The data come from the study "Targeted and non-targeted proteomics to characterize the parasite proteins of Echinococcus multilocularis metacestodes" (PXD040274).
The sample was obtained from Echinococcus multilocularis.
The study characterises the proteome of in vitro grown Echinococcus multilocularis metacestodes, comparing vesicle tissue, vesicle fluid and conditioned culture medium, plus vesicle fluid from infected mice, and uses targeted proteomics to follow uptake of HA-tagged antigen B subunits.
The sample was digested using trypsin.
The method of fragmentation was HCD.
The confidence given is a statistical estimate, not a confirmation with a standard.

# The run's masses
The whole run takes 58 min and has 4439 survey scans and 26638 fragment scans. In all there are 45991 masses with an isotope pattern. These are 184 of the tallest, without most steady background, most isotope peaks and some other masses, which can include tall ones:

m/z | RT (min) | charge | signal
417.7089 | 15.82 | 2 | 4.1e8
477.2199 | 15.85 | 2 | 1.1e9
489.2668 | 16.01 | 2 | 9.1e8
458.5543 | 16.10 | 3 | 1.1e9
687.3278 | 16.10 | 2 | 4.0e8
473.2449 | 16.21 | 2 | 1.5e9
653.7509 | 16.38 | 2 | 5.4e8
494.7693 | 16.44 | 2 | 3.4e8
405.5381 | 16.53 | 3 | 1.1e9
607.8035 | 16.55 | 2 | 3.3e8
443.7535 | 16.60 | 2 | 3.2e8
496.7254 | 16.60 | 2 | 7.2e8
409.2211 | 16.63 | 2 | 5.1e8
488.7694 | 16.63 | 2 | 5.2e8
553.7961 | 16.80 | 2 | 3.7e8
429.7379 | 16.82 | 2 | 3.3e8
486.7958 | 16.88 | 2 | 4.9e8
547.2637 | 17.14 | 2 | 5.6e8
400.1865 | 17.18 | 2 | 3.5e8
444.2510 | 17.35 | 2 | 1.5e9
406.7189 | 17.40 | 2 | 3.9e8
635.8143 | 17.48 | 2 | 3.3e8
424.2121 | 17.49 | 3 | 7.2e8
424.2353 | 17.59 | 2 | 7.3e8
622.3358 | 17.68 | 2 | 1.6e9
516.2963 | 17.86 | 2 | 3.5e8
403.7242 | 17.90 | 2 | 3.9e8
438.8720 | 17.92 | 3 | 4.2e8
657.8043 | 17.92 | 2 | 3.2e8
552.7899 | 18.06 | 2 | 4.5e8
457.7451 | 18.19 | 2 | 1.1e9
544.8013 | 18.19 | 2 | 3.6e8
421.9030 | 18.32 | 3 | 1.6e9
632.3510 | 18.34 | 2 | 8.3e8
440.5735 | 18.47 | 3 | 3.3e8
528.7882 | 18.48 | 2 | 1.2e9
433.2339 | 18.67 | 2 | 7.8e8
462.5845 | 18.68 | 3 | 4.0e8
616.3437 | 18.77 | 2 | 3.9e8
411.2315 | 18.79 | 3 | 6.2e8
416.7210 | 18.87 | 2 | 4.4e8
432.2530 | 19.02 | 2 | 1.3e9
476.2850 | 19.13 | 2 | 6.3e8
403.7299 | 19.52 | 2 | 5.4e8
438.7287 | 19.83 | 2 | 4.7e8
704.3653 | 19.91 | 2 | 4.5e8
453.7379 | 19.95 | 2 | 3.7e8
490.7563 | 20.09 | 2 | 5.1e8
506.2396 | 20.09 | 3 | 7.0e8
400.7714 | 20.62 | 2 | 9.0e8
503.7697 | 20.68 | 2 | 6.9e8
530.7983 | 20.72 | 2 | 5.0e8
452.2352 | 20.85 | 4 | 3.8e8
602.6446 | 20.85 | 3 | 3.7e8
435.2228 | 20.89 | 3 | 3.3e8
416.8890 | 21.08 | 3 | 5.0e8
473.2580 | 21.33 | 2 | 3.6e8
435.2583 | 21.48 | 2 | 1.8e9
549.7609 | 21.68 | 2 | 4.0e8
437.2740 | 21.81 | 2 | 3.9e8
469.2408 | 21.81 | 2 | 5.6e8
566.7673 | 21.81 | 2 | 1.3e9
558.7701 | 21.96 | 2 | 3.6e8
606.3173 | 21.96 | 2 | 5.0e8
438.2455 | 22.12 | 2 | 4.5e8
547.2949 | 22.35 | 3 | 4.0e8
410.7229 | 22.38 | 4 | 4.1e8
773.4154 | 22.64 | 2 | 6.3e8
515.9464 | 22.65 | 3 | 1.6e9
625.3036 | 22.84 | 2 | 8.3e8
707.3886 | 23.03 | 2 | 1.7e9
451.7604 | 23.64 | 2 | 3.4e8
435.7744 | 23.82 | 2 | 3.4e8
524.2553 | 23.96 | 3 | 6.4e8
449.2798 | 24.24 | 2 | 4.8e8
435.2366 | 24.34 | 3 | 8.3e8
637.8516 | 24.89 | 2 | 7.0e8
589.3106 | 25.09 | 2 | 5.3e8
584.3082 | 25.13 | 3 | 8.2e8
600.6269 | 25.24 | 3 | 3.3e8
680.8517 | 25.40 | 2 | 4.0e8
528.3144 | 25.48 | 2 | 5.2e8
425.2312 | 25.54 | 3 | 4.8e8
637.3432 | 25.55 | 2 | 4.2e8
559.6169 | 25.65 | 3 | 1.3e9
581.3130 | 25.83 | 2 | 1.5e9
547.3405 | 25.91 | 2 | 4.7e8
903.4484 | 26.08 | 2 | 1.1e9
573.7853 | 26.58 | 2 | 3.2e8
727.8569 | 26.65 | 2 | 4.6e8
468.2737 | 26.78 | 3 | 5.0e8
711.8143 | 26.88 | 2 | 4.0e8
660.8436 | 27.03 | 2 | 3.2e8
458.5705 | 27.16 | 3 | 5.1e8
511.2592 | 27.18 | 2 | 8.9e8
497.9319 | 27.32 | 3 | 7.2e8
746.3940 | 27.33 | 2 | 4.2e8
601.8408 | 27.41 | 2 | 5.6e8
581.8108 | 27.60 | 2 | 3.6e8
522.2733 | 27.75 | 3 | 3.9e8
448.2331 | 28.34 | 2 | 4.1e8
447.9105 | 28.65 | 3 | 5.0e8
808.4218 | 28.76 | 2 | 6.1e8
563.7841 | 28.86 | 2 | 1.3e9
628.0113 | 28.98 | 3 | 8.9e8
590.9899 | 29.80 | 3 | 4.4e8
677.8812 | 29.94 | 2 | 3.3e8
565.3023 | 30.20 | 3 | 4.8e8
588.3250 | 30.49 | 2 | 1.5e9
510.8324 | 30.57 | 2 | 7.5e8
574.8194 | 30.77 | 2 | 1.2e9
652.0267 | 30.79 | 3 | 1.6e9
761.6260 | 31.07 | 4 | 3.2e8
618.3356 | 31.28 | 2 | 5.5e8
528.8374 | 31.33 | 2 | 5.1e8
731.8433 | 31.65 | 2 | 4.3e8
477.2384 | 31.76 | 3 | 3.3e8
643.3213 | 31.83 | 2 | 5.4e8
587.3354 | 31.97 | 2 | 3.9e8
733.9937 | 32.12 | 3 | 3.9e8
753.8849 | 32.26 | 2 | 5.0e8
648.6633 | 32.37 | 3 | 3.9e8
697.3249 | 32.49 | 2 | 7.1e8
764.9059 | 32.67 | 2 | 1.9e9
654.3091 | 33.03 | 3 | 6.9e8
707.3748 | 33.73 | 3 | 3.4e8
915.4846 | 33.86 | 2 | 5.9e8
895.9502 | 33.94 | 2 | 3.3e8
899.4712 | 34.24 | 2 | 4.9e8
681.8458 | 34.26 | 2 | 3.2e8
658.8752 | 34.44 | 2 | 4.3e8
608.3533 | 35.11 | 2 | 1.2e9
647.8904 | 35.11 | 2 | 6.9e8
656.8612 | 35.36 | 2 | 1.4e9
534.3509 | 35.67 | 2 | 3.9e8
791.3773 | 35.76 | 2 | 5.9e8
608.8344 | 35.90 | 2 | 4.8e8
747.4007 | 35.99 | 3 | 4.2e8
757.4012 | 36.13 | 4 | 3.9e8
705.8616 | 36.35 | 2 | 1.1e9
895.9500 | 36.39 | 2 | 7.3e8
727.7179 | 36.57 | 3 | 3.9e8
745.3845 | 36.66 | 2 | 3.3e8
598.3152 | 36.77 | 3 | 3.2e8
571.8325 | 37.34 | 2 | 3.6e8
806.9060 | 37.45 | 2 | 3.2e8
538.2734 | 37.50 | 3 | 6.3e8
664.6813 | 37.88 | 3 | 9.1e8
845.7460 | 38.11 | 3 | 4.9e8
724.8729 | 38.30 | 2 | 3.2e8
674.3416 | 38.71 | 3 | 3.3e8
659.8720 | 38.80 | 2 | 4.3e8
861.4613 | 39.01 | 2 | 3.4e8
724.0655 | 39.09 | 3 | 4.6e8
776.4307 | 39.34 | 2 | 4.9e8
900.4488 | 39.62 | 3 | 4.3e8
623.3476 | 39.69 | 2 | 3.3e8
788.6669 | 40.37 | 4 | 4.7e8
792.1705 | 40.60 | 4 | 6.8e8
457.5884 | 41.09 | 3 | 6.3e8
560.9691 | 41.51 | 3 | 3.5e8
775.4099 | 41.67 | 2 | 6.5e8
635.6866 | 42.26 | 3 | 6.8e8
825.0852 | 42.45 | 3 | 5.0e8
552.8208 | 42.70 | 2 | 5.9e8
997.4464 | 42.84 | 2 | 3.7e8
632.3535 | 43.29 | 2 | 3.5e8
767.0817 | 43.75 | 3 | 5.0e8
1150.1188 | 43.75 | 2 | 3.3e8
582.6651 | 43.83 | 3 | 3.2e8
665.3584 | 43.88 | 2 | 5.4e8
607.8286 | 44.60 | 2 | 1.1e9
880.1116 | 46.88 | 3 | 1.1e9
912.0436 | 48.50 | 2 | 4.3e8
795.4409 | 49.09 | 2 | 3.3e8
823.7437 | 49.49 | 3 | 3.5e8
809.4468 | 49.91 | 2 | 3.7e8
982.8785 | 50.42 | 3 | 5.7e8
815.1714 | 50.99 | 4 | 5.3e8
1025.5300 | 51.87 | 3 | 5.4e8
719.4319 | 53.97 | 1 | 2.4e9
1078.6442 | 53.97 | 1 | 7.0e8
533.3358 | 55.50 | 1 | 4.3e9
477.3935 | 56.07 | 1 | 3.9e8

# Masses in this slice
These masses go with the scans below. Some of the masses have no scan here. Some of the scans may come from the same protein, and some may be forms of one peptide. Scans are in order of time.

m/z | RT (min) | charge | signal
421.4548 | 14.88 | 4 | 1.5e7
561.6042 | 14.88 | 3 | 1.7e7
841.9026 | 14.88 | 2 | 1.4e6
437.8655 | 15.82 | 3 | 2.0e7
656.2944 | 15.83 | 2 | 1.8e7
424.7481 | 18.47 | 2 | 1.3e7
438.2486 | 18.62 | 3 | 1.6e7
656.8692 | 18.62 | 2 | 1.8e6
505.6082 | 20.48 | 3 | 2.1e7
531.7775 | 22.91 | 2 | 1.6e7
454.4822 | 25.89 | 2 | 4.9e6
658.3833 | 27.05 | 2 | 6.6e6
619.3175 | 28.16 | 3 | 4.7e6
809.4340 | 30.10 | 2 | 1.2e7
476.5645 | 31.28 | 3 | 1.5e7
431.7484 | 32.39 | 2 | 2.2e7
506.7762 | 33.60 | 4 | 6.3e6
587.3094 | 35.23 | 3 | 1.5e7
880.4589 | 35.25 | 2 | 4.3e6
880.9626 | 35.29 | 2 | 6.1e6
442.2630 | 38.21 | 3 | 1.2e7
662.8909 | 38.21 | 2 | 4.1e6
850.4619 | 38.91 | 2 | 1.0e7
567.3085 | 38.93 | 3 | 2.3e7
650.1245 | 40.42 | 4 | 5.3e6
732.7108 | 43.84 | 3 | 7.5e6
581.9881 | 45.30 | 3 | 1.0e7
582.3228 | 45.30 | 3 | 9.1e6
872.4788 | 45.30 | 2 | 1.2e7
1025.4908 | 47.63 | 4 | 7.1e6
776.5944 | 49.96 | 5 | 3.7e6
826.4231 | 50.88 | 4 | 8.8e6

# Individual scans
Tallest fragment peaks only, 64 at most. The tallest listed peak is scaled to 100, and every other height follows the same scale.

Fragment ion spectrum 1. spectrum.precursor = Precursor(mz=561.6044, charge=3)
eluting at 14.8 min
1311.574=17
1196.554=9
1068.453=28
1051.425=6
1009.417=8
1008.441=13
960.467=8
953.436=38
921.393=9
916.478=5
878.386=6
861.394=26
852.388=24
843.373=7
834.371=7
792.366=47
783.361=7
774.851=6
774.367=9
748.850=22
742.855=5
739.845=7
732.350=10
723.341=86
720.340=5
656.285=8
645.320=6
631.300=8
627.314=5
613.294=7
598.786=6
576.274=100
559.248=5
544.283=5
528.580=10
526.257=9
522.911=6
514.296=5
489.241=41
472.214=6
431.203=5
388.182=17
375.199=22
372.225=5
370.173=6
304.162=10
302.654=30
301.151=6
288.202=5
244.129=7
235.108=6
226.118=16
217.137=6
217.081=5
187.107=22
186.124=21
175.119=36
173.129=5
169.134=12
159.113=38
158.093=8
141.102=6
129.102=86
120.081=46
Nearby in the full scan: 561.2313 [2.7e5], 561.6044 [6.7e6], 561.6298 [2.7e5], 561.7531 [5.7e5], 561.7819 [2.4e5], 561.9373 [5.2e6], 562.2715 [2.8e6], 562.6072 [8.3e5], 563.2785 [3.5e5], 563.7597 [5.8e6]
Top hit: VSGKDKDTEFSNAER (secure, 99%)
Source protein: Calcium binding protein 39 (EmuJ_000203600, A0A087W0P8)
Annotated peaks: 175.12 [y1], 304.16 [y2], 375.20 [y3], 489.24 [y4], 576.27 [y5], 723.34 [y6], 852.39 [y7], 953.44 [y8], 1068.45 [y9], 1196.55 [y10], 598.79 [y10^2+], 1311.57 [y11], 656.29 [y11^2+], 720.34 [y12^2+], 748.85 [y13^2+], 792.37 [y14^2+], 528.58 [y14^3+], 187.11 [b2], 244.13 [b3], 372.23 [b4], 960.47 [b9], 158.09 [y1-NH3], 472.21 [y4-NH3], 559.25 [y5-NH3], 834.37 [y7-H2O], 1051.43 [y9-NH3], 739.85 [y13-H2O^2+], 783.36 [y14-H2O^2+], 226.12 [b3-H2O], 159.11 [a2], 186.12 [internal GK], 217.08 [internal DT], 235.11 [internal FS], 301.15 [internal GKD], 388.18 [internal SGKD], 120.08 [imm(F)]

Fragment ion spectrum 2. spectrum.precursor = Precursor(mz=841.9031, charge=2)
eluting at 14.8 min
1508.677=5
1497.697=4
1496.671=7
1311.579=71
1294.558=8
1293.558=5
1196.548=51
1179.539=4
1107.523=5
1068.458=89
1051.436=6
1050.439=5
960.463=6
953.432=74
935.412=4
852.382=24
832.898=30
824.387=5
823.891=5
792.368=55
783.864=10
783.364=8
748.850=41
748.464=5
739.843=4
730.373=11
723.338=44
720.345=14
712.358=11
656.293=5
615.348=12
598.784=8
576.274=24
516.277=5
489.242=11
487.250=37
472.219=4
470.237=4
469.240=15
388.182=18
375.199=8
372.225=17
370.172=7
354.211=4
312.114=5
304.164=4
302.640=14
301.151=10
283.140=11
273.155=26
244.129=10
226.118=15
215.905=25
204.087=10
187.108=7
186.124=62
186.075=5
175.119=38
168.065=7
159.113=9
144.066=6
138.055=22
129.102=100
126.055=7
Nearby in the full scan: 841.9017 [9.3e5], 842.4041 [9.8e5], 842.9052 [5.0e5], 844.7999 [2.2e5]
The same neutral mass as scan 1, at another charge and at about the same time. The peaks in common include scan 1's y9, y10, y10^2+, y11, y11^2+, y12^2+, y13^2+ and y14^2+.
Top hit: VSGKDKDTEFSNAER (secure, 99%)
Source protein: Calcium binding protein 39 (EmuJ_000203600, A0A087W0P8)
Annotated peaks: 175.12 [y1], 304.16 [y2], 375.20 [y3], 489.24 [y4], 576.27 [y5], 723.34 [y6], 852.38 [y7], 953.43 [y8], 1068.46 [y9], 1196.55 [y10], 598.78 [y10^2+], 1311.58 [y11], 656.29 [y11^2+], 720.35 [y12^2+], 748.85 [y13^2+], 792.37 [y14^2+], 187.11 [b2], 244.13 [b3], 372.23 [b4], 487.25 [b5], 615.35 [b6], 730.37 [b7], 960.46 [b9], 1107.52 [b10], 1508.68 [b14], 472.22 [y4-NH3], 935.41 [y8-H2O], 1050.44 [y9-H2O], 1051.44 [y9-NH3], 1179.54 [y10-NH3], 1293.56 [y11-H2O], 1294.56 [y11-NH3], 739.84 [y13-H2O^2+], 783.36 [y14-H2O^2+], 783.86 [y14-NH3^2+], 226.12 [b3-H2O], 354.21 [b4-H2O], 469.24 [b5-H2O], 712.36 [b7-H2O], 159.11 [a2], 832.90 [parent-H2O^2+], 186.12 [internal GK], 273.16 [internal SGK], 301.15 [internal GKD], 388.18 [internal SGKD]

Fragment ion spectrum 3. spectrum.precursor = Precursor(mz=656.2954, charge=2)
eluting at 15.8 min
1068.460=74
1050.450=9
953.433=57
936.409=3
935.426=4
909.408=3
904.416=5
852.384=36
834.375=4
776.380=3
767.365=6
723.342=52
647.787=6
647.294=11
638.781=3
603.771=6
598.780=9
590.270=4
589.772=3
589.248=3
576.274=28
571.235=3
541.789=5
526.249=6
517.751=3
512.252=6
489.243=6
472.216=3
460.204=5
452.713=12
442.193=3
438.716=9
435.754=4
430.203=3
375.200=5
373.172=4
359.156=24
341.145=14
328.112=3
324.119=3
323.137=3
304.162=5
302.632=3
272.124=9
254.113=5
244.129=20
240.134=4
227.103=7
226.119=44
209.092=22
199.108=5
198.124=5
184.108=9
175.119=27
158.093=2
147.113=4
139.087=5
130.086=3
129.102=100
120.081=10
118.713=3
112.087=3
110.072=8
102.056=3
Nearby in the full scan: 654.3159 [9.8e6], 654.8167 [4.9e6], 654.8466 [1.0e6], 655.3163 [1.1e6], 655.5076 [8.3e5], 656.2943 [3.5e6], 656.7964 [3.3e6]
Against scan 1, this peptide measures about 371.22 Da lighter. Recurring here: that scan's y3, y4, y5, y6, y7, y8, y9 and y10^2+. Moved by the same mass: scan 1's b9 to 589.25 (b5 here).
Top hit: DKDTEFSNAER (secure, 99%)
Source protein: Calcium binding protein 39 (EmuJ_000203600, A0A087W0P8)
Annotated peaks: 175.12 [y1], 304.16 [y2], 375.20 [y3], 489.24 [y4], 576.27 [y5], 723.34 [y6], 852.38 [y7], 953.43 [y8], 1068.46 [y9], 598.78 [y10^2+], 244.13 [b2], 359.16 [b3], 460.20 [b4], 589.25 [b5], 158.09 [y1-NH3], 472.22 [y4-NH3], 834.38 [y7-H2O], 935.43 [y8-H2O], 936.41 [y8-NH3], 1050.45 [y9-H2O], 589.77 [y10-H2O^2+], 590.27 [y10-NH3^2+], 226.12 [b2-H2O], 227.10 [b2-NH3], 341.15 [b3-H2O], 442.19 [b4-H2O], 571.24 [b5-H2O], 647.29 [parent-H2O^2+], 647.79 [parent-NH3^2+], 102.06 [imm(E)], 112.09 [imm(R-NH3)], 120.08 [imm(F)]

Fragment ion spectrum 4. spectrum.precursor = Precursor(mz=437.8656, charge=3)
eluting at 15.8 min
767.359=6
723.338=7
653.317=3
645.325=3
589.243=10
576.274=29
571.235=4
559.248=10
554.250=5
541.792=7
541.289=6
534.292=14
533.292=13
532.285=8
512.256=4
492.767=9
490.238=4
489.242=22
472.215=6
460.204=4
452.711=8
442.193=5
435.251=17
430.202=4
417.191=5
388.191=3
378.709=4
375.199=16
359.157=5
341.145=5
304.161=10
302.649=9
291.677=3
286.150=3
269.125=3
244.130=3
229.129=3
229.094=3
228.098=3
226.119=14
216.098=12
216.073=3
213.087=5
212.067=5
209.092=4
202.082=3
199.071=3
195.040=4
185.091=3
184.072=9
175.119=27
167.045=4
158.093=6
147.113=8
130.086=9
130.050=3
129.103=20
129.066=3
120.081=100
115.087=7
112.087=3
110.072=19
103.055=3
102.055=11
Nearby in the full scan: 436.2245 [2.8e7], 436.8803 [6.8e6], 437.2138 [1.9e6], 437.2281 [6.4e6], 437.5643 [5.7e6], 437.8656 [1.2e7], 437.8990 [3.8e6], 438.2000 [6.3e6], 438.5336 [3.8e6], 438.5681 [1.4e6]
The same neutral mass as scan 3, in a different charge state and at about the same time. Recurring here: that scan's b4, b5, y1, y2, y3, y4, y5 and y6.
Top hit: DKDTEFSNAER (secure, 99%)
Source protein: Calcium binding protein 39 (EmuJ_000203600, A0A087W0P8)
Annotated peaks: 175.12 [y1], 304.16 [y2], 375.20 [y3], 489.24 [y4], 576.27 [y5], 723.34 [y6], 244.13 [b2], 359.16 [b3], 460.20 [b4], 589.24 [b5], 158.09 [y1-NH3], 286.15 [y2-H2O], 472.22 [y4-NH3], 559.25 [y5-NH3], 226.12 [b2-H2O], 341.15 [b3-H2O], 442.19 [b4-H2O], 571.24 [b5-H2O], 184.07 [internal SN-H2O], 202.08 [internal SN], 102.06 [imm(E)], 112.09 [imm(R-NH3)], 120.08 [imm(F)]

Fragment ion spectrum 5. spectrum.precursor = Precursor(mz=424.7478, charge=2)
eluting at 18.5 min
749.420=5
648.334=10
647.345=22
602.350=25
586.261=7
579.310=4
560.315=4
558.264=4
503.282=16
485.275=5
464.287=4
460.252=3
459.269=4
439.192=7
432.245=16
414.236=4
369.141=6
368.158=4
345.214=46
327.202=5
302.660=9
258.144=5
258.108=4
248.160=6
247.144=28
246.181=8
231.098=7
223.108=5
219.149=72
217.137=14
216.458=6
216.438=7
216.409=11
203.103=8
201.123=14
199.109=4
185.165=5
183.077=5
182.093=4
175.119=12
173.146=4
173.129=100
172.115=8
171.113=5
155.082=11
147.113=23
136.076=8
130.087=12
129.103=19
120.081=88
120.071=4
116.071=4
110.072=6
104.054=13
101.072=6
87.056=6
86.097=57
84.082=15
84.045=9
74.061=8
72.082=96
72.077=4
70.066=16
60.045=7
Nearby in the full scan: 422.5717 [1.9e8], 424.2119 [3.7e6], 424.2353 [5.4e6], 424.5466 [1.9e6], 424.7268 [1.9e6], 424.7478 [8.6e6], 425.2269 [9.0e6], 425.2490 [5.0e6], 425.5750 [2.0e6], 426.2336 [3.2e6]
Top hit: VFVASPTK (secure, 99%)
Source protein: Calcium binding protein 39 (EmuJ_000203600, A0A087W0P8)
Annotated peaks: 147.11 [y1], 248.16 [y2], 345.21 [y3], 432.25 [y4], 503.28 [y5], 602.35 [y6], 749.42 [y7], 247.14 [b2], 129.10 [y1-H2O], 130.09 [y1-NH3], 327.20 [y3-H2O], 414.24 [y4-H2O], 485.28 [y5-H2O], 219.15 [a2], 171.11 [internal VA], 199.11 [internal PT], 258.14 [internal VAS], 60.05 [imm(S)], 70.07 [imm(P)], 72.08 [imm(V)], 74.06 [imm(T)], 84.08 [imm(K-NH3)], 120.08 [imm(F)]

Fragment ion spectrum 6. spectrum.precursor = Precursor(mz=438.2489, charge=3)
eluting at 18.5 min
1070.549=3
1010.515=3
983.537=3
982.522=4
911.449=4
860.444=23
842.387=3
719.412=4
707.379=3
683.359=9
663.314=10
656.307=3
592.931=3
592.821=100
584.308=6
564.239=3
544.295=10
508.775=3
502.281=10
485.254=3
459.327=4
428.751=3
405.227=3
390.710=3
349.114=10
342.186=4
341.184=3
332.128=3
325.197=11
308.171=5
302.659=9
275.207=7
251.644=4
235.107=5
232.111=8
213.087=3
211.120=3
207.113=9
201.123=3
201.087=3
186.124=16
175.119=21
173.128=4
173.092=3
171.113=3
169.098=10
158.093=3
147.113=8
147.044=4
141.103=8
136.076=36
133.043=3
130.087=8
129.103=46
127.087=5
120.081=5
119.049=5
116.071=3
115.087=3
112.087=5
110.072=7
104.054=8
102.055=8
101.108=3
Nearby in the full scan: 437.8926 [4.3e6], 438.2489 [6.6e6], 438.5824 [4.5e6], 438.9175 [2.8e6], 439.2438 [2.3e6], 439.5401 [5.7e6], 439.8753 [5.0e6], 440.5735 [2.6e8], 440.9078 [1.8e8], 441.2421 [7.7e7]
Top hit: KPARPFNPMVR (secure, 99%)
Source protein: Calcium binding protein 39 (EmuJ_000203600, A0A087W0P8)
Annotated peaks: 175.12 [y1], 405.23 [y3], 502.28 [y4], 251.64 [y4^2+], 860.44 [y7], 508.78 [y8^2+], 544.30 [y9^2+], 592.82 [y10^2+], 158.09 [y1-NH3], 485.25 [y4-NH3], 1070.55 [y9-NH3], 584.31 [y10-NH3^2+], 101.11 [a1], 325.20 [internal PAR], 683.36 [internal PARPFN], 104.05 [imm(M)], 112.09 [imm(R-NH3)], 120.08 [imm(F)]

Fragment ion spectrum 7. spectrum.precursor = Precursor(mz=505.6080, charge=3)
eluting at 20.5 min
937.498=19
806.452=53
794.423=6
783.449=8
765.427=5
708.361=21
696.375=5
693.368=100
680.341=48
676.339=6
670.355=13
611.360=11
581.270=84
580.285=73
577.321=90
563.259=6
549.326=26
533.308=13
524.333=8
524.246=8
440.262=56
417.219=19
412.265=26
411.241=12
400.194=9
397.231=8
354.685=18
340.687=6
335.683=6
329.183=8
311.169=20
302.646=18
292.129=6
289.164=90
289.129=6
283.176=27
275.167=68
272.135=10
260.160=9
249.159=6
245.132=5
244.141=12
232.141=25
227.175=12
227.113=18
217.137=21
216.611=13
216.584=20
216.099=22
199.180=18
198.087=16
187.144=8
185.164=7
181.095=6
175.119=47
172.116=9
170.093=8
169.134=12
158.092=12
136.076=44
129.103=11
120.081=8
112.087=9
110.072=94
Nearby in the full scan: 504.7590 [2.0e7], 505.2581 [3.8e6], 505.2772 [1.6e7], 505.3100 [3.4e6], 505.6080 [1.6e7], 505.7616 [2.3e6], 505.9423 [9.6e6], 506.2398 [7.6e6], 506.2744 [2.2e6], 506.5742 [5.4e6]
Top hit: SRPVHMILYQNR isolated at M+1 (secure, 99%)
Source protein: Calcium binding protein 39 (EmuJ_000203600, A0A087W0P8)
Annotated peaks: 175.12 [y1], 289.16 [y2], 417.22 [y3], 580.29 [y4], 693.37 [y5], 806.45 [y6], 937.50 [y7], 244.14 [b2], 440.26 [b4], 577.32 [b5], 708.36 [b6], 354.69 [b6^2+], 670.36 [b11^2+], 158.09 [y1-NH3], 272.14 [y2-NH3], 400.19 [y3-NH3], 563.26 [y4-NH3], 676.34 [y5-NH3], 227.11 [b2-NH3], 412.27 [a4], 549.33 [a5], 199.18 [internal IL-CO], 217.14 [internal MI-CO], 227.18 [internal IL], 245.13 [internal MI], 292.13 [internal YQ], 110.07 [imm(H)], 112.09 [imm(R-NH3)], 136.08 [imm(Y)]

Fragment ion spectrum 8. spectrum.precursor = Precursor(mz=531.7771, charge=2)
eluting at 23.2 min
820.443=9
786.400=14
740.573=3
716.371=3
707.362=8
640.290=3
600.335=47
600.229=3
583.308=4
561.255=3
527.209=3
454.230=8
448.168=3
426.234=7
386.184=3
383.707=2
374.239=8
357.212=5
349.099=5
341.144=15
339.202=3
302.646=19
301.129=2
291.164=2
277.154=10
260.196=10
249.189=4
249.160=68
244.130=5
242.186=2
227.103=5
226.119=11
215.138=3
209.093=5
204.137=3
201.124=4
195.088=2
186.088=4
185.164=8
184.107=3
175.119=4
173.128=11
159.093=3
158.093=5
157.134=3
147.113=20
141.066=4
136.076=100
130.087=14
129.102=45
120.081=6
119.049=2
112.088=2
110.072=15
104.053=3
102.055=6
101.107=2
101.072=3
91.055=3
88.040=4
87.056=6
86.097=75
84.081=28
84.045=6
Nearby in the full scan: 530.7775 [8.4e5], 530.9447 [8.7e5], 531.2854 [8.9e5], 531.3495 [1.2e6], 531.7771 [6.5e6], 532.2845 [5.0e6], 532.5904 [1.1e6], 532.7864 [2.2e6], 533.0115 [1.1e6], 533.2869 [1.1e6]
Top hit: YIADPENLK (secure, 99%)
Source protein: Calcium binding protein 39 (EmuJ_000203600, A0A087W0P8)
Annotated peaks: 147.11 [y1], 260.20 [y2], 374.24 [y3], 600.34 [y5], 786.40 [y7], 277.15 [b2], 129.10 [y1-H2O], 130.09 [y1-NH3], 242.19 [y2-H2O], 357.21 [y3-NH3], 583.31 [y5-NH3], 249.16 [a2], 209.09 [internal PE-H2O], 227.10 [internal PE], 341.14 [internal PEN], 454.23 [internal PENL], 84.05 [imm(E-H2O)], 84.08 [imm(K-NH3)], 86.10 [imm(L/I)], 87.06 [imm(N)], 88.04 [imm(D)], 101.11 [imm(K)], 102.06 [imm(E)], 136.08 [imm(Y)]

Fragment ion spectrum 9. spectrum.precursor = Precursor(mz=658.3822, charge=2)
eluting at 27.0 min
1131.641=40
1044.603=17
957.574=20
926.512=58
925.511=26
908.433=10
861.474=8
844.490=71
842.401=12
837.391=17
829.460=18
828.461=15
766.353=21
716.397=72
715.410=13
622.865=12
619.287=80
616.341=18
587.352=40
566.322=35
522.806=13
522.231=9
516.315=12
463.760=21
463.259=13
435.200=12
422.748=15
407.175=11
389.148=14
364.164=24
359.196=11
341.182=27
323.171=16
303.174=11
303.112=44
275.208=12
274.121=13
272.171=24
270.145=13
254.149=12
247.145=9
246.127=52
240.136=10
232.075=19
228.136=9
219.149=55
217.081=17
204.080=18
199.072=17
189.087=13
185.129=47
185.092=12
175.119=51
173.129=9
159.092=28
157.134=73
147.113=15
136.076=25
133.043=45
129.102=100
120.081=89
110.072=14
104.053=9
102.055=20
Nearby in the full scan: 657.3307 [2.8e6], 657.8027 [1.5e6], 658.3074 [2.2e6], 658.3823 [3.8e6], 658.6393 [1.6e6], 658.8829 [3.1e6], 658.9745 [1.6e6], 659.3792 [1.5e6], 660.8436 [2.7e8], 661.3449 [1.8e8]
Top hit: ALSSLKEALVER (secure, 99%)
Source protein: Calcium binding protein 39 (EmuJ_000203600, A0A087W0P8)
Annotated peaks: 175.12 [y1], 516.32 [y4], 587.35 [y5], 716.40 [y6], 844.49 [y7], 422.75 [y7^2+], 957.57 [y8], 1044.60 [y9], 522.81 [y9^2+], 1131.64 [y10], 566.32 [y10^2+], 622.87 [y11^2+], 185.13 [b2], 359.20 [b4], 254.15 [b3-H2O], 341.18 [b4-H2O], 157.13 [a2], 102.06 [imm(E)]
Likely also present: FVC[Carbamidomethyl]AAFPSAC[Carbamidomethyl]GK, charge 2, m/z 657.80; its peaks: 147.11 [y1], 247.15 [b2], 364.16 [y3], 407.18 [b3], 435.20 [y4], 522.23 [y5], 619.29 [y6], 766.35 [y7], 837.39 [y8], 908.43 [y9]

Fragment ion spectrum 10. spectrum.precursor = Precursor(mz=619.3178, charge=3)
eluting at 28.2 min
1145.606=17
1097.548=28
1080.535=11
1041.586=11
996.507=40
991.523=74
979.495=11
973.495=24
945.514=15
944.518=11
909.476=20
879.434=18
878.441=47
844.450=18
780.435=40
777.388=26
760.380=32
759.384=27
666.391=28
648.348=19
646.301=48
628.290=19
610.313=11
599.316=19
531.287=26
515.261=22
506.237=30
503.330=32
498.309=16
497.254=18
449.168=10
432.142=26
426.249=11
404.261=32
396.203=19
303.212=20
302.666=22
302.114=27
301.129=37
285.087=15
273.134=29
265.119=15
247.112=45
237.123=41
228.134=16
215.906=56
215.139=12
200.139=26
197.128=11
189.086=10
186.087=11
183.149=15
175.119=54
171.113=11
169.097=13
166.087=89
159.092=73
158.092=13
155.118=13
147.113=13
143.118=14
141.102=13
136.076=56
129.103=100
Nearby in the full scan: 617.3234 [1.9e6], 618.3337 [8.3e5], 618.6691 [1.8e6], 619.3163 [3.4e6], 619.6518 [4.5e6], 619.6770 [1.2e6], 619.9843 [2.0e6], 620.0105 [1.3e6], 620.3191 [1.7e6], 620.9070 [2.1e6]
Top hit: HYLTMLTSENYVTKR (secure, 99%)
Source protein: Calcium binding protein 39 (EmuJ_000203600, A0A087W0P8)
Annotated peaks: 175.12 [y1], 303.21 [y2], 404.26 [y3], 503.33 [y4], 666.39 [y5], 780.44 [y6], 909.48 [y7], 996.51 [y8], 1097.55 [y9], 301.13 [b2], 515.26 [b4], 646.30 [b5], 759.38 [b6], 158.09 [y1-NH3], 1080.54 [y9-NH3], 396.20 [b3-H2O], 497.25 [b4-H2O], 628.29 [b5-H2O], 273.13 [a2], 136.08 [imm(Y)]

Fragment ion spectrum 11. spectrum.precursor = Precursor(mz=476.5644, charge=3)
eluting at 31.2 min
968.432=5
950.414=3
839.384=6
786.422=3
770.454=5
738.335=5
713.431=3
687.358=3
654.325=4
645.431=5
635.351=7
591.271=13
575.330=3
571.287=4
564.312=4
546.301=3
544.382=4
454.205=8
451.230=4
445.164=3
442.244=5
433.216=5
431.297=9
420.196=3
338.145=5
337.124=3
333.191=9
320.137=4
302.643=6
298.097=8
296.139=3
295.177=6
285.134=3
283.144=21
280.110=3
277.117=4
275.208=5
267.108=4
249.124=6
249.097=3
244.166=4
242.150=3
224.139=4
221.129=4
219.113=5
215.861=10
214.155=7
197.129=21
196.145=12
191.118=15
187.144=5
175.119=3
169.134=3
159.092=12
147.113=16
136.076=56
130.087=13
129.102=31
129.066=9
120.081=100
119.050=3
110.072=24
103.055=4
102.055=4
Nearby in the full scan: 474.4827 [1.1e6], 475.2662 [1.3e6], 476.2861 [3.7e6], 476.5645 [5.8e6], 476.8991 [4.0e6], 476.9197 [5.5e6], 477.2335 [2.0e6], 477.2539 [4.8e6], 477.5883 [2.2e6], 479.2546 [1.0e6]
Top hit: QIAFETFHC[Carbamidomethyl]FK (secure, 99%)
Source protein: Calcium binding protein 39 (EmuJ_000203600, A0A087W0P8)
Annotated peaks: 147.11 [y1], 591.27 [y4], 296.14 [y4^2+], 738.34 [y5], 839.38 [y6], 420.20 [y6^2+], 968.43 [y7], 242.15 [b2], 129.10 [y1-H2O], 130.09 [y1-NH3], 950.41 [y7-H2O], 224.14 [b2-H2O], 295.18 [b3-H2O], 442.24 [b4-H2O], 571.29 [b5-H2O], 214.16 [a2], 445.16 [internal FHC[Carbamidomethyl]], 102.06 [imm(E)], 110.07 [imm(H)], 120.08 [imm(F)]
Likely also present: EHALLAFTLGVKK, charge 3, m/z 476.29; its peaks: 267.11 [b2], 275.21 [y2], 338.15 [b3], 431.30 [y4], 451.23 [b4], 544.38 [y5], 564.31 [b5], 635.35 [b6], 645.43 [y6]

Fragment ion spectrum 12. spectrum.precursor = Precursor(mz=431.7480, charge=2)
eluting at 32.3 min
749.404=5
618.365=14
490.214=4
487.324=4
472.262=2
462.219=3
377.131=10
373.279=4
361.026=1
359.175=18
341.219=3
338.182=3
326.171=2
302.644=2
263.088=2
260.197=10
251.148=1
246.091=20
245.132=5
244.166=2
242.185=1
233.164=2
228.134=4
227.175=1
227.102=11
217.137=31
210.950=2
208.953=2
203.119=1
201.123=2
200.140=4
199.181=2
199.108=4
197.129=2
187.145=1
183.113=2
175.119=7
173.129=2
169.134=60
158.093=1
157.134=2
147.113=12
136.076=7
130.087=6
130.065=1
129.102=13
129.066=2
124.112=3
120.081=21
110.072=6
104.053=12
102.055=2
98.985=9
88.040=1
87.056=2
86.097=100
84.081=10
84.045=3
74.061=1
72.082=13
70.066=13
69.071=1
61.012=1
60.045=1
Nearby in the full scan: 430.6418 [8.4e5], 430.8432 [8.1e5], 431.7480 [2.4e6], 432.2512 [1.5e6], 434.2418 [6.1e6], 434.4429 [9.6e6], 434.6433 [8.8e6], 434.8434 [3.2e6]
Top hit: LMMNLLK (secure, 99%)
Source protein: Calcium binding protein 39 (EmuJ_000203600, A0A087W0P8)
Annotated peaks: 147.11 [y1], 260.20 [y2], 373.28 [y3], 487.32 [y4], 244.17 [y4^2+], 618.37 [y5], 749.40 [y6], 245.13 [b2], 490.21 [b4], 129.10 [y1-H2O], 130.09 [y1-NH3], 242.19 [y2-H2O], 217.14 [a2], 462.22 [a4], 199.18 [internal LL-CO], 200.14 [internal NL-CO], 227.18 [internal LL], 228.13 [internal NL], 246.09 [internal MN], 263.09 [internal MM], 341.22 [internal NLL], 359.18 [internal MNL], 377.13 [internal MMN], 472.26 [internal MNLL], 84.08 [imm(K-NH3)], 86.10 [imm(L/I)], 87.06 [imm(N)], 104.05 [imm(M)]

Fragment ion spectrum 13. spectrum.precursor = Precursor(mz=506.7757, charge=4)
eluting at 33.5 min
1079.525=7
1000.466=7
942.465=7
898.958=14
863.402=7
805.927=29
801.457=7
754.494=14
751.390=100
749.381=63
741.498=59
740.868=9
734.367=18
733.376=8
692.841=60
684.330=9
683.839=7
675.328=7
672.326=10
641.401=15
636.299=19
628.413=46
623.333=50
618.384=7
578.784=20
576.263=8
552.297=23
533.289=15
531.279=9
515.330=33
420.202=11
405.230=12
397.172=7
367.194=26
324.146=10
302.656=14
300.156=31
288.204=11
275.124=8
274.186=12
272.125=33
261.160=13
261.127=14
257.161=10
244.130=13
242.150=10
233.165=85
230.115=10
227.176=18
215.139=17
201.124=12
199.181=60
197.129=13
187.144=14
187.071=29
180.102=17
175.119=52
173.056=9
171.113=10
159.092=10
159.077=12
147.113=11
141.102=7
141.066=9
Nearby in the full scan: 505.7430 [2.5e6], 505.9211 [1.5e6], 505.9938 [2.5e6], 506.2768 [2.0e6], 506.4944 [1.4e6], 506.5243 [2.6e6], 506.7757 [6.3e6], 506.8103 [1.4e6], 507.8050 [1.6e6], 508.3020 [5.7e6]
Top hit: LLGELLLDRHNSEIMNR isolated at M+1 (secure, 99%)
Source protein: Calcium binding protein 39 (EmuJ_000203600, A0A087W0P8)
Annotated peaks: 175.12 [y1], 420.20 [y3], 533.29 [y4], 863.40 [y7], 1000.47 [y8], 578.78 [y9^2+], 636.30 [y10^2+], 692.84 [y11^2+], 749.38 [y12^2+], 805.93 [y13^2+], 898.96 [y15^2+], 227.18 [b2], 683.84 [y11-H2O^2+], 684.33 [y11-NH3^2+], 740.87 [y12-NH3^2+], 199.18 [a2], 300.16 [internal LGE]

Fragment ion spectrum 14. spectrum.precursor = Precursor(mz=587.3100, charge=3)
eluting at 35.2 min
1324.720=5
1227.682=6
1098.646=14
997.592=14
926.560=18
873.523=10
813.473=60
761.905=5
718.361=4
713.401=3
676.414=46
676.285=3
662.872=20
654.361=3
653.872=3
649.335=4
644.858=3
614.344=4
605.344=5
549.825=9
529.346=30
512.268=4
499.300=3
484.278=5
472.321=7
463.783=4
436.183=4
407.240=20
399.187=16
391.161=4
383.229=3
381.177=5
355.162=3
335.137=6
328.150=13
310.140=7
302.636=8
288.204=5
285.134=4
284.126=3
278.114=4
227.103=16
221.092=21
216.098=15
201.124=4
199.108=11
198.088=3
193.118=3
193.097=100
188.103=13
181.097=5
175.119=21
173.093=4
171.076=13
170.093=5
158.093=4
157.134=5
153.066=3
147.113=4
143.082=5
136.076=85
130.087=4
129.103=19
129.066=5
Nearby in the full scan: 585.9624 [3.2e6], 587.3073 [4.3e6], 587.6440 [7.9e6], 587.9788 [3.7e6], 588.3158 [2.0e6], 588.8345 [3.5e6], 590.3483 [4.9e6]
Top hit: GYNTPETAIHFGAILR (secure, 99%)
Source protein: Calcium binding protein 39 (EmuJ_000203600, A0A087W0P8)
Annotated peaks: 175.12 [y1], 288.20 [y2], 472.32 [y4], 529.35 [y5], 676.41 [y6], 813.47 [y7], 407.24 [y7^2+], 926.56 [y8], 463.78 [y8^2+], 997.59 [y9], 499.30 [y9^2+], 1098.65 [y10], 549.83 [y10^2+], 1227.68 [y11], 614.34 [y11^2+], 662.87 [y12^2+], 713.40 [y13^2+], 221.09 [b2], 335.14 [b3], 436.18 [b4], 158.09 [y1-NH3], 605.34 [y11-H2O^2+], 653.87 [y12-H2O^2+], 654.36 [y12-NH3^2+], 761.91 [y14-NH3^2+], 193.10 [a2], 129.07 [internal GA], 173.09 [internal TA], 181.10 [internal TP-H2O], 188.10 [internal NT-CO], 198.09 [internal NT-H2O], 199.11 [internal TP], 216.10 [internal NT], 227.10 [internal PE], 278.11 [internal YN], 285.13 [internal HF], 310.14 [internal TPE-H2O], 328.15 [internal TPE], 399.19 [internal PETA], 512.27 [internal PETAI], 649.34 [internal PETAIH], 136.08 [imm(Y)]

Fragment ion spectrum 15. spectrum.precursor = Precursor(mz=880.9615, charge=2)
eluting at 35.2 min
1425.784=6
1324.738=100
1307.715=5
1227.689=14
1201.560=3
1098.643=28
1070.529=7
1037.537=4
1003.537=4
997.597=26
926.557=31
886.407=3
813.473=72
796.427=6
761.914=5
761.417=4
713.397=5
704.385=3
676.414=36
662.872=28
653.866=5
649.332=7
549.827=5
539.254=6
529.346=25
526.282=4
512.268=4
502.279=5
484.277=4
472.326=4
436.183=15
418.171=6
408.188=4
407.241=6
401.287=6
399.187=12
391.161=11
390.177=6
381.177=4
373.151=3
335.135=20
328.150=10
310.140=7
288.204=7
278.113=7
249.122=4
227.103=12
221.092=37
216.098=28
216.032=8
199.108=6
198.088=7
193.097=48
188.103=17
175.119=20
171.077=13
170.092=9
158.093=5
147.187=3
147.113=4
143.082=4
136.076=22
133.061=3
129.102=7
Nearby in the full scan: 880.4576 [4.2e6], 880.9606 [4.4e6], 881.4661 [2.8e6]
Top hit: GYNTPETAIHFGAILR isolated at M+1 (secure, 99%)
Source protein: Calcium binding protein 39 (EmuJ_000203600, A0A087W0P8)
Annotated peaks: 175.12 [y1], 288.20 [y2], 401.29 [y3], 472.33 [y4], 529.35 [y5], 676.41 [y6], 813.47 [y7], 926.56 [y8], 997.60 [y9], 1098.64 [y10], 549.83 [y10^2+], 1227.69 [y11], 1324.74 [y12], 662.87 [y12^2+], 1425.78 [y13], 713.40 [y13^2+], 221.09 [b2], 335.14 [b3], 436.18 [b4], 158.09 [y1-NH3], 1307.72 [y12-NH3], 653.87 [y12-H2O^2+], 704.39 [y13-H2O^2+], 761.42 [y14-H2O^2+], 418.17 [b4-H2O], 193.10 [a2], 408.19 [a4], 188.10 [internal NT-CO], 198.09 [internal NT-H2O], 199.11 [internal TP], 216.10 [internal NT], 227.10 [internal PE], 278.11 [internal YN], 310.14 [internal TPE-H2O], 328.15 [internal TPE], 399.19 [internal PETA], 512.27 [internal PETAI], 649.33 [internal PETAIH], 136.08 [imm(Y)], 761.91 [y14-H2O^2+ isotope]

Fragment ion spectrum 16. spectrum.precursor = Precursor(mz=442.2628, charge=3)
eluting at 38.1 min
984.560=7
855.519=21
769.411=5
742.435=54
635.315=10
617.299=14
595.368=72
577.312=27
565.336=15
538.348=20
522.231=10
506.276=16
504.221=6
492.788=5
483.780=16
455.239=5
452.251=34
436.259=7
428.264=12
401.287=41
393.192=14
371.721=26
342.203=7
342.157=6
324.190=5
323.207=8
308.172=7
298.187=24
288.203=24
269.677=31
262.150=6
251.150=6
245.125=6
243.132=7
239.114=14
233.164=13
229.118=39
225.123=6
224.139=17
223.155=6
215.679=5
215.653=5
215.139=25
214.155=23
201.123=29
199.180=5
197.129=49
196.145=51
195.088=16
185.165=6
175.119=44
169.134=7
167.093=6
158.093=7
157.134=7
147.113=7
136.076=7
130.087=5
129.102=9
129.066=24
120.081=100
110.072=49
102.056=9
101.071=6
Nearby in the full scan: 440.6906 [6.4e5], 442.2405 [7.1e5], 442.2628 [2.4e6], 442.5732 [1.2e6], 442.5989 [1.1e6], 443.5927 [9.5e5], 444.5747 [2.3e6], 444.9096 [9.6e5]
Top hit: QIVELFGHILR (secure, 99%)
Source protein: Calcium binding protein 39 (EmuJ_000203600, A0A087W0P8)
Annotated peaks: 175.12 [y1], 288.20 [y2], 401.29 [y3], 538.35 [y4], 269.68 [y4^2+], 595.37 [y5], 298.19 [y5^2+], 742.44 [y6], 371.72 [y6^2+], 855.52 [y7], 428.26 [y7^2+], 984.56 [y8], 492.79 [y8^2+], 158.09 [y1-NH3], 483.78 [y8-H2O^2+], 224.14 [b2-H2O], 225.12 [b2-NH3], 323.21 [b3-H2O], 324.19 [b3-NH3], 452.25 [b4-H2O], 565.34 [b5-H2O], 101.07 [a1], 214.16 [a2], 436.26 [parent-H2O^3+], 167.09 [internal GH-CO], 195.09 [internal GH], 201.12 [internal VE-CO], 215.14 [internal EL-CO], 223.16 [internal HI-CO], 229.12 [internal VE], 243.13 [internal EL], 251.15 [internal HI], 308.17 [internal GHI], 342.16 [internal FGH], 342.20 [internal IVE], 455.24 [internal LFGH], 102.06 [imm(E)], 110.07 [imm(H)], 120.08 [imm(F)]

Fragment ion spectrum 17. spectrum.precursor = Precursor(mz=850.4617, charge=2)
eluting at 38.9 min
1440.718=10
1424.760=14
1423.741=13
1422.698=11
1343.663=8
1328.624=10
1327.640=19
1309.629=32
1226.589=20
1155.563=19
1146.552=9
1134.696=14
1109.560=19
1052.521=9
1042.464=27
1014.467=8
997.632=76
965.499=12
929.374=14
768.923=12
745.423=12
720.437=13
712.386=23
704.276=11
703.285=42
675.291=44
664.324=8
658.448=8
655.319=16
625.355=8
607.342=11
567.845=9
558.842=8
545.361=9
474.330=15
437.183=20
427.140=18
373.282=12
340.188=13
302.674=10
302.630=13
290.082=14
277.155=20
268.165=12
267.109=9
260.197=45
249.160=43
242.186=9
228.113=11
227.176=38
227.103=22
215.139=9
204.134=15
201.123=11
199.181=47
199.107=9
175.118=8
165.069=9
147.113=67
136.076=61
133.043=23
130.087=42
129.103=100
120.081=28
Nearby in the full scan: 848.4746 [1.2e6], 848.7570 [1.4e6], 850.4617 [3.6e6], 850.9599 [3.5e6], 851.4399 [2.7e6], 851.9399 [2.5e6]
Top hit: YLC[Carbamidomethyl]EHPEILATLLK (secure, 99%)
Source protein: Calcium binding protein 39 (EmuJ_000203600, A0A087W0P8)
Annotated peaks: 147.11 [y1], 260.20 [y2], 373.28 [y3], 474.33 [y4], 545.36 [y5], 658.45 [y6], 997.63 [y9], 1134.70 [y10], 567.85 [y10^2+], 1423.74 [y12], 712.39 [y12^2+], 768.92 [y13^2+], 277.16 [b2], 437.18 [b3], 703.29 [b5], 929.37 [b7], 1042.46 [b8], 1155.56 [b9], 1226.59 [b10], 1327.64 [b11], 664.32 [b11^2+], 1440.72 [b12], 129.10 [y1-H2O], 130.09 [y1-NH3], 242.19 [y2-H2O], 558.84 [y10-H2O^2+], 1309.63 [b11-H2O], 655.32 [b11-H2O^2+], 1422.70 [b12-H2O], 249.16 [a2], 675.29 [a5], 1014.47 [a8], 199.11 [internal PE-CO], 215.14 [internal TL], 227.10 [internal PE], 267.11 [internal EH], 290.08 [internal C[Carbamidomethyl]E], 340.19 [internal PEI], 427.14 [internal C[Carbamidomethyl]EH], 625.36 [internal PEILAT], 133.04 [imm(C(cam))], 136.08 [imm(Y)]
Likely also present: LIMSFGSGYGGNSLLGK, charge 2, m/z 850.94; its peaks: 204.13 [y2], 227.18 [b2], 745.42 [y8], 965.50 [y10], 1109.56 [y12], 1343.66 [y14]

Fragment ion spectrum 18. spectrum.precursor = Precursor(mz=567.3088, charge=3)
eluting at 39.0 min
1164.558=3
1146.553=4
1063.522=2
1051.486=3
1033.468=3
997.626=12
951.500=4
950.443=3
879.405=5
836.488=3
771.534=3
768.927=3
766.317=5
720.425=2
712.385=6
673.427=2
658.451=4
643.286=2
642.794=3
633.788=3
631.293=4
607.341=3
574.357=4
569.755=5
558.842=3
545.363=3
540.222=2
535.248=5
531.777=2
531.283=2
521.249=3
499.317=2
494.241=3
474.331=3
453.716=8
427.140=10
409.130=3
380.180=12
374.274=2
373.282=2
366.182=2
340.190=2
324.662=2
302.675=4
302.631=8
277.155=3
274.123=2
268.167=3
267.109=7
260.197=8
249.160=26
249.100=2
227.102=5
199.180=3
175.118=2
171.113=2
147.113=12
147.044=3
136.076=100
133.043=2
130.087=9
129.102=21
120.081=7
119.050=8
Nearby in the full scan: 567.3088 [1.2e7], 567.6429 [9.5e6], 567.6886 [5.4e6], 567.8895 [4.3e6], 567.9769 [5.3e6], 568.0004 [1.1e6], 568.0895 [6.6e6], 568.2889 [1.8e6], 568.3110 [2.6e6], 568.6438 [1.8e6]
The same neutral mass as scan 17, at another charge and at about the same time. Shared peaks include that scan's y2, y3, y4, y5, y6, y9, y12^2+ and y13^2+.
Top hit: YLC[Carbamidomethyl]EHPEILATLLK (secure, 99%)
Source protein: Calcium binding protein 39 (EmuJ_000203600, A0A087W0P8)
Annotated peaks: 147.11 [y1], 260.20 [y2], 373.28 [y3], 474.33 [y4], 545.36 [y5], 658.45 [y6], 771.53 [y7], 997.63 [y9], 499.32 [y9^2+], 712.39 [y12^2+], 768.93 [y13^2+], 277.16 [b2], 129.10 [y1-H2O], 130.09 [y1-NH3], 558.84 [y10-H2O^2+], 249.16 [a2], 227.10 [internal PE], 249.10 [internal EH-H2O], 267.11 [internal EH], 274.12 [internal LC[Carbamidomethyl]], 340.19 [internal PEI], 409.13 [internal C[Carbamidomethyl]EH-H2O], 427.14 [internal C[Carbamidomethyl]EH], 540.22 [internal LC[Carbamidomethyl]EH], 133.04 [imm(C(cam))], 136.08 [imm(Y)]

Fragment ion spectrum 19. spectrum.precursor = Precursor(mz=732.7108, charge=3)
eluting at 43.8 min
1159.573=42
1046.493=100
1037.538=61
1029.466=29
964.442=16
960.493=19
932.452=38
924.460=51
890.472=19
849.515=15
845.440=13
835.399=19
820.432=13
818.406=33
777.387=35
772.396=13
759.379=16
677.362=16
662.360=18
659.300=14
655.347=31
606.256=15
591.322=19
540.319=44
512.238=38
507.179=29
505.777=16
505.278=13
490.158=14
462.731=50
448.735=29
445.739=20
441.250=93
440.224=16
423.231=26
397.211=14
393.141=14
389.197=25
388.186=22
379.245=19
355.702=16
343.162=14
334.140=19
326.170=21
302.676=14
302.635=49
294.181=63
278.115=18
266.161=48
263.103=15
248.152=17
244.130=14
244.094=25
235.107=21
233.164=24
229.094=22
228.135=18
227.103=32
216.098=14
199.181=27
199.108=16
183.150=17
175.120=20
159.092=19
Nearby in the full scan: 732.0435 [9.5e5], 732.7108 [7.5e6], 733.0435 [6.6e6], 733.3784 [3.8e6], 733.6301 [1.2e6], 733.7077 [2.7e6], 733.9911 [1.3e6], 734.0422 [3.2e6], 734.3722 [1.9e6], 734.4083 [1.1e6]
Top hit: HKPEVADFLINNYDVFFK (secure, 99%)
Source protein: Calcium binding protein 39 (EmuJ_000203600, A0A087W0P8)
Annotated peaks: 294.18 [y2], 441.25 [y3], 540.32 [y4], 655.35 [y5], 818.41 [y6], 932.45 [y7], 1046.49 [y8], 1159.57 [y9], 266.16 [b2], 591.32 [b5], 662.36 [b6], 777.39 [b7], 389.20 [b7^2+], 924.46 [b8], 462.73 [b8^2+], 1037.54 [b9], 1029.47 [y8-NH3], 248.15 [b2-H2O], 759.38 [b7-H2O], 199.11 [internal PE-CO], 227.10 [internal PE], 228.14 [internal IN], 229.09 [internal NN], 235.11 [internal DF-CO], 263.10 [internal DF], 278.12 [internal NY], 326.17 [internal PEV], 334.14 [internal ADF], 393.14 [internal NYD], 507.18 [internal NNYD], 512.24 [internal PEVAD], 659.30 [internal PEVADF]

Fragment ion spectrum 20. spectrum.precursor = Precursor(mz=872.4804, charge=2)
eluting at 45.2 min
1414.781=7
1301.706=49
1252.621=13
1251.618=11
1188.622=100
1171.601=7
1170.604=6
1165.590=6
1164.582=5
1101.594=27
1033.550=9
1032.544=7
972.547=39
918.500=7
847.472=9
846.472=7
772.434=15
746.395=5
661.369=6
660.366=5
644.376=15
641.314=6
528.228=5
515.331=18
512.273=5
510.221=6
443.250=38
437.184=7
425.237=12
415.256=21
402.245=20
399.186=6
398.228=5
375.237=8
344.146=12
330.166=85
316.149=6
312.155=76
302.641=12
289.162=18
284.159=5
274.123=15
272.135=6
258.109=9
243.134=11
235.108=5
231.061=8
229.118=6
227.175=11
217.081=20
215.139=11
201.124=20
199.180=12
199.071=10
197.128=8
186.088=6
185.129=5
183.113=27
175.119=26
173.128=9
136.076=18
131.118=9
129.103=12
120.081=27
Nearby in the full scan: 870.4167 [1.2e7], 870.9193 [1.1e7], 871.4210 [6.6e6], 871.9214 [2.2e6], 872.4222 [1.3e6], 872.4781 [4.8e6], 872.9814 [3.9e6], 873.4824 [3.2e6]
Top hit: ISEIISEVTQEIINR (secure, 99%)
Source protein: Calcium binding protein 39 (EmuJ_000203600, A0A087W0P8)
Annotated peaks: 175.12 [y1], 289.16 [y2], 402.25 [y3], 515.33 [y4], 644.38 [y5], 772.43 [y6], 972.55 [y8], 1101.59 [y9], 1188.62 [y10], 1301.71 [y11], 1414.78 [y12], 201.12 [b2], 330.17 [b3], 443.25 [b4], 272.14 [y2-NH3], 1170.60 [y10-H2O], 1171.60 [y10-NH3], 183.11 [b2-H2O], 312.16 [b3-H2O], 425.24 [b4-H2O], 173.13 [a2], 415.26 [a4], 199.07 [internal SE-H2O], 199.18 [internal II-CO], 215.14 [internal EI-CO], 217.08 [internal SE], 227.18 [internal II], 229.12 [internal EV], 243.13 [internal EI], 258.11 [internal QE], 316.15 [internal SEV]

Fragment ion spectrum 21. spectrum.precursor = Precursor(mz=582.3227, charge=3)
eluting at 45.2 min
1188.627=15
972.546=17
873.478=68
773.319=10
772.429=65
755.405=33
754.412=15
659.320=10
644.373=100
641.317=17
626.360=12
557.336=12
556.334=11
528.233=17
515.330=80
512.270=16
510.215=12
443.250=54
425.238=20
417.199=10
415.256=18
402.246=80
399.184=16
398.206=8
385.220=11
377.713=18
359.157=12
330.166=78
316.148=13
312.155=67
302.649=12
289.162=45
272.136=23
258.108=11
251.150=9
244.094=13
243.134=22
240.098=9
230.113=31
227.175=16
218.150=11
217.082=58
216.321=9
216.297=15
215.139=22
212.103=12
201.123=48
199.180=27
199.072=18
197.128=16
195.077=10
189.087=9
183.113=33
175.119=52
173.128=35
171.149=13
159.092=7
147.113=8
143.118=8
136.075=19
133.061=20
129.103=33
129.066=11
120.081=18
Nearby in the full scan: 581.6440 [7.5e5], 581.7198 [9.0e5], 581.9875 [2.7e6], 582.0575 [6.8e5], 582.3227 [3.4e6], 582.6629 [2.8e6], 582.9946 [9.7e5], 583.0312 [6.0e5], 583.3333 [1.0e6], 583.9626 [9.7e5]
Top hit: ISEIISEVTQEIINR isolated at M+1 (secure, 99%)
Source protein: Calcium binding protein 39 (EmuJ_000203600, A0A087W0P8)
Annotated peaks: 175.12 [y1], 289.16 [y2], 402.25 [y3], 515.33 [y4], 644.37 [y5], 772.43 [y6], 873.48 [y7], 972.55 [y8], 1188.63 [y10], 201.12 [b2], 330.17 [b3], 443.25 [b4], 556.33 [b5], 272.14 [y2-NH3], 385.22 [y3-NH3], 626.36 [y5-H2O], 755.41 [y6-NH3], 377.71 [y6-H2O^2+], 183.11 [b2-H2O], 312.16 [b3-H2O], 425.24 [b4-H2O], 173.13 [a2], 415.26 [a4], 189.09 [internal SE-CO], 199.07 [internal SE-H2O], 199.18 [internal II-CO], 212.10 [internal TQ-H2O], 215.14 [internal EI-CO], 217.08 [internal SE], 227.18 [internal II], 230.11 [internal TQ], 240.10 [internal QE-H2O], 243.13 [internal EI], 258.11 [internal QE], 316.15 [internal SEV], 359.16 [internal TQE], 417.20 [internal SEVT], 557.34 [b5 isotope]

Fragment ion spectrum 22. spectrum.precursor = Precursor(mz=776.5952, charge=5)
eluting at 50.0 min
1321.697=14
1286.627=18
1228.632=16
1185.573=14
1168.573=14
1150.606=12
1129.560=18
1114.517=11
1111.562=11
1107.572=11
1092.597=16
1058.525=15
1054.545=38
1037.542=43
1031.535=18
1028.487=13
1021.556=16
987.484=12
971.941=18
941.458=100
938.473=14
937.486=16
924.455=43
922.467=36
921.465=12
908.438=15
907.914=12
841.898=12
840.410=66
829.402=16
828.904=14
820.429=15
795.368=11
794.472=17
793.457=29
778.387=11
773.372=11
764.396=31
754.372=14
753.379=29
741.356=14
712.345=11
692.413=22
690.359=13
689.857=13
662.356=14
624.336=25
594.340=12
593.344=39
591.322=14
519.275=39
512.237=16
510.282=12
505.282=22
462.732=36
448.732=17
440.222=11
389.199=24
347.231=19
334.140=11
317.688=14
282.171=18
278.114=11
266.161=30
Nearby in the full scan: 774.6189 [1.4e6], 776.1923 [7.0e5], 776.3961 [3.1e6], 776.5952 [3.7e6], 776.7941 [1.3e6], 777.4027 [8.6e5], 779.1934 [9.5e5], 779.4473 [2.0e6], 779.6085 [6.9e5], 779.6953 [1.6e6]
Top hit: HKPEVADFLINNYDVFFKHYLTMLTSENYVTK isolated at M+2 (secure, 98%)
Source protein: Calcium binding protein 39 (EmuJ_000203600, A0A087W0P8)
Annotated peaks: 347.23 [y3], 624.34 [y5], 753.38 [y6], 840.41 [y7], 941.46 [y8], 1054.55 [y9], 1185.57 [y10], 1286.63 [y11], 1168.57 [y19^2+], 266.16 [b2], 591.32 [b5], 662.36 [b6], 389.20 [b7^2+], 924.46 [b8], 462.73 [b8^2+], 1037.54 [b9], 519.28 [b9^2+], 689.86 [b12^2+], 828.90 [b14^2+], 773.37 [y13-NH3^2+], 841.90 [y14-NH3^2+], 278.11 [internal NY], 334.14 [internal ADF], 512.24 [internal PEVAD], 690.36 [b12^2+ isotope], 829.40 [b14^2+ isotope]

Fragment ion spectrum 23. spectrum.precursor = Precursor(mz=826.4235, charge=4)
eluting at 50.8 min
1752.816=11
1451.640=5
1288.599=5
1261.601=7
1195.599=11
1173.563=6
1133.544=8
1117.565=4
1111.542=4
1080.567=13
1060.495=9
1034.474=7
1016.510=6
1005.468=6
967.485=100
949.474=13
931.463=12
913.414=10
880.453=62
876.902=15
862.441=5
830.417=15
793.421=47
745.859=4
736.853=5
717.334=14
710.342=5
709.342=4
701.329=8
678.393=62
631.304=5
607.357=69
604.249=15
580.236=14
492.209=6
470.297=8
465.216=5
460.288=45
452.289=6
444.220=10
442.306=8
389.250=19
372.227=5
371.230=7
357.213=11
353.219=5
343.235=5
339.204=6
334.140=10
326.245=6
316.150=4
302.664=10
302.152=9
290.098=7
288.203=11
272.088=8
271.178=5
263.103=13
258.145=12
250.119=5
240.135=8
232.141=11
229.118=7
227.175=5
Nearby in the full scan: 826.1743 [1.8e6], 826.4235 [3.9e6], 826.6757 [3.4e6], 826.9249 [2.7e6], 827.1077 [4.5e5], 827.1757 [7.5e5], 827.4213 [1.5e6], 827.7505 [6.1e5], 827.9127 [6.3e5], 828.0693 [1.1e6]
Top hit: LVLGSPGFYDLFGHVQGTAFDISSDAFATLR isolated at M+1 (probable, 90%)
Source protein: Calcium binding protein 39 (EmuJ_000203600, A0A087W0P8)
Annotated peaks: 288.20 [y2], 389.25 [y3], 460.29 [y4], 607.36 [y5], 678.39 [y6], 793.42 [y7], 880.45 [y8], 967.49 [y9], 1080.57 [y10], 1195.60 [y11], 326.25 [b3], 470.30 [b5], 1111.54 [b21^2+], 271.18 [y2-NH3], 372.23 [y3-NH3], 862.44 [y8-H2O], 949.47 [y9-H2O], 452.29 [b5-H2O], 442.31 [a5], 229.12 [internal DL], 240.14 [internal LGS-H2O], 258.15 [internal LGS], 263.10 [internal FD], 272.09 [internal SSD-H2O], 290.10 [internal SSD], 302.15 [internal PGF], 316.15 [internal DIS], 334.14 [internal AFD], 357.21 [internal VLGS], 465.22 [internal PGFY], 580.24 [internal PGFYD]

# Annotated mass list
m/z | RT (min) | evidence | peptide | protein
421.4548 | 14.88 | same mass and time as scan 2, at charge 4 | VSGKDKDTEFSNAER | Calcium binding protein 39 (A0A087W0P8)
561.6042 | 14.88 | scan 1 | VSGKDKDTEFSNAER | Calcium binding protein 39 (A0A087W0P8)
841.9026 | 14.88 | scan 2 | VSGKDKDTEFSNAER | Calcium binding protein 39 (A0A087W0P8)
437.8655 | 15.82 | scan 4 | DKDTEFSNAER | Calcium binding protein 39 (A0A087W0P8)
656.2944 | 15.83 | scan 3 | DKDTEFSNAER | Calcium binding protein 39 (A0A087W0P8)
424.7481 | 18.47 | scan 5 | VFVASPTK | Calcium binding protein 39 (A0A087W0P8)
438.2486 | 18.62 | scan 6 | KPARPFNPMVR | Calcium binding protein 39 (A0A087W0P8)
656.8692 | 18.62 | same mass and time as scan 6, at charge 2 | KPARPFNPMVR | Calcium binding protein 39 (A0A087W0P8)
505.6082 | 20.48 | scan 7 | SRPVHMILYQNR isolated at M+1 | Calcium binding protein 39 (A0A087W0P8)
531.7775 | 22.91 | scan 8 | YIADPENLK | Calcium binding protein 39 (A0A087W0P8)
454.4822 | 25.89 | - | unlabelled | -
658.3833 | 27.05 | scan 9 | ALSSLKEALVER | Calcium binding protein 39 (A0A087W0P8)
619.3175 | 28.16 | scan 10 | HYLTMLTSENYVTKR | Calcium binding protein 39 (A0A087W0P8)
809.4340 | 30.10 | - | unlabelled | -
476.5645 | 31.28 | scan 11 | QIAFETFHC[Carbamidomethyl]FK | Calcium binding protein 39 (A0A087W0P8)
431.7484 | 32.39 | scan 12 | LMMNLLK | Calcium binding protein 39 (A0A087W0P8)
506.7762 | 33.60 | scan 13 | LLGELLLDRHNSEIMNR isolated at M+1 | Calcium binding protein 39 (A0A087W0P8)
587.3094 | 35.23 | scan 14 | GYNTPETAIHFGAILR | Calcium binding protein 39 (A0A087W0P8)
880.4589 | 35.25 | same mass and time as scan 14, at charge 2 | GYNTPETAIHFGAILR | Calcium binding protein 39 (A0A087W0P8)
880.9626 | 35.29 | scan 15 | GYNTPETAIHFGAILR isolated at M+1 | Calcium binding protein 39 (A0A087W0P8)
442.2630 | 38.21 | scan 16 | QIVELFGHILR | Calcium binding protein 39 (A0A087W0P8)
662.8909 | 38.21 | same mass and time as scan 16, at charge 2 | QIVELFGHILR | Calcium binding protein 39 (A0A087W0P8)
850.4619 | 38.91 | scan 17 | YLC[Carbamidomethyl]EHPEILATLLK | Calcium binding protein 39 (A0A087W0P8)
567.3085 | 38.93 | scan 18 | YLC[Carbamidomethyl]EHPEILATLLK | Calcium binding protein 39 (A0A087W0P8)
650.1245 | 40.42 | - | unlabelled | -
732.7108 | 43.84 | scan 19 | HKPEVADFLINNYDVFFK | Calcium binding protein 39 (A0A087W0P8)
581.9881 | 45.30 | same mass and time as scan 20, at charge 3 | ISEIISEVTQEIINR | Calcium binding protein 39 (A0A087W0P8)
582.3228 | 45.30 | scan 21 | ISEIISEVTQEIINR isolated at M+1 | Calcium binding protein 39 (A0A087W0P8)
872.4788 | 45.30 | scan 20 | ISEIISEVTQEIINR | Calcium binding protein 39 (A0A087W0P8)
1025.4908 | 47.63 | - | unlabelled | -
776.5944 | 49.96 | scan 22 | HKPEVADFLINNYDVFFKHYLTMLTSENYVTK isolated at M+2 | Calcium binding protein 39 (A0A087W0P8)
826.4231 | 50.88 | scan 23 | LVLGSPGFYDLFGHVQGTAFDISSDAFATLR isolated at M+1 | Calcium binding protein 39 (A0A087W0P8)

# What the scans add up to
- Scans 1, 2, 3, 4, 5, 6, 7, 8, 9, 10, 11, 12, 13, 14, 15, 16, 17, 18, 19, 20, 21, 22 and 23: 18 peptides of Calcium binding protein 39 (EmuJ_000203600, A0A087W0P8). These scans cover residues 80-91, 96-110, 113-127, 147-198, 209-239, 245-277, 282-314 and 319-349 of its 389 residues.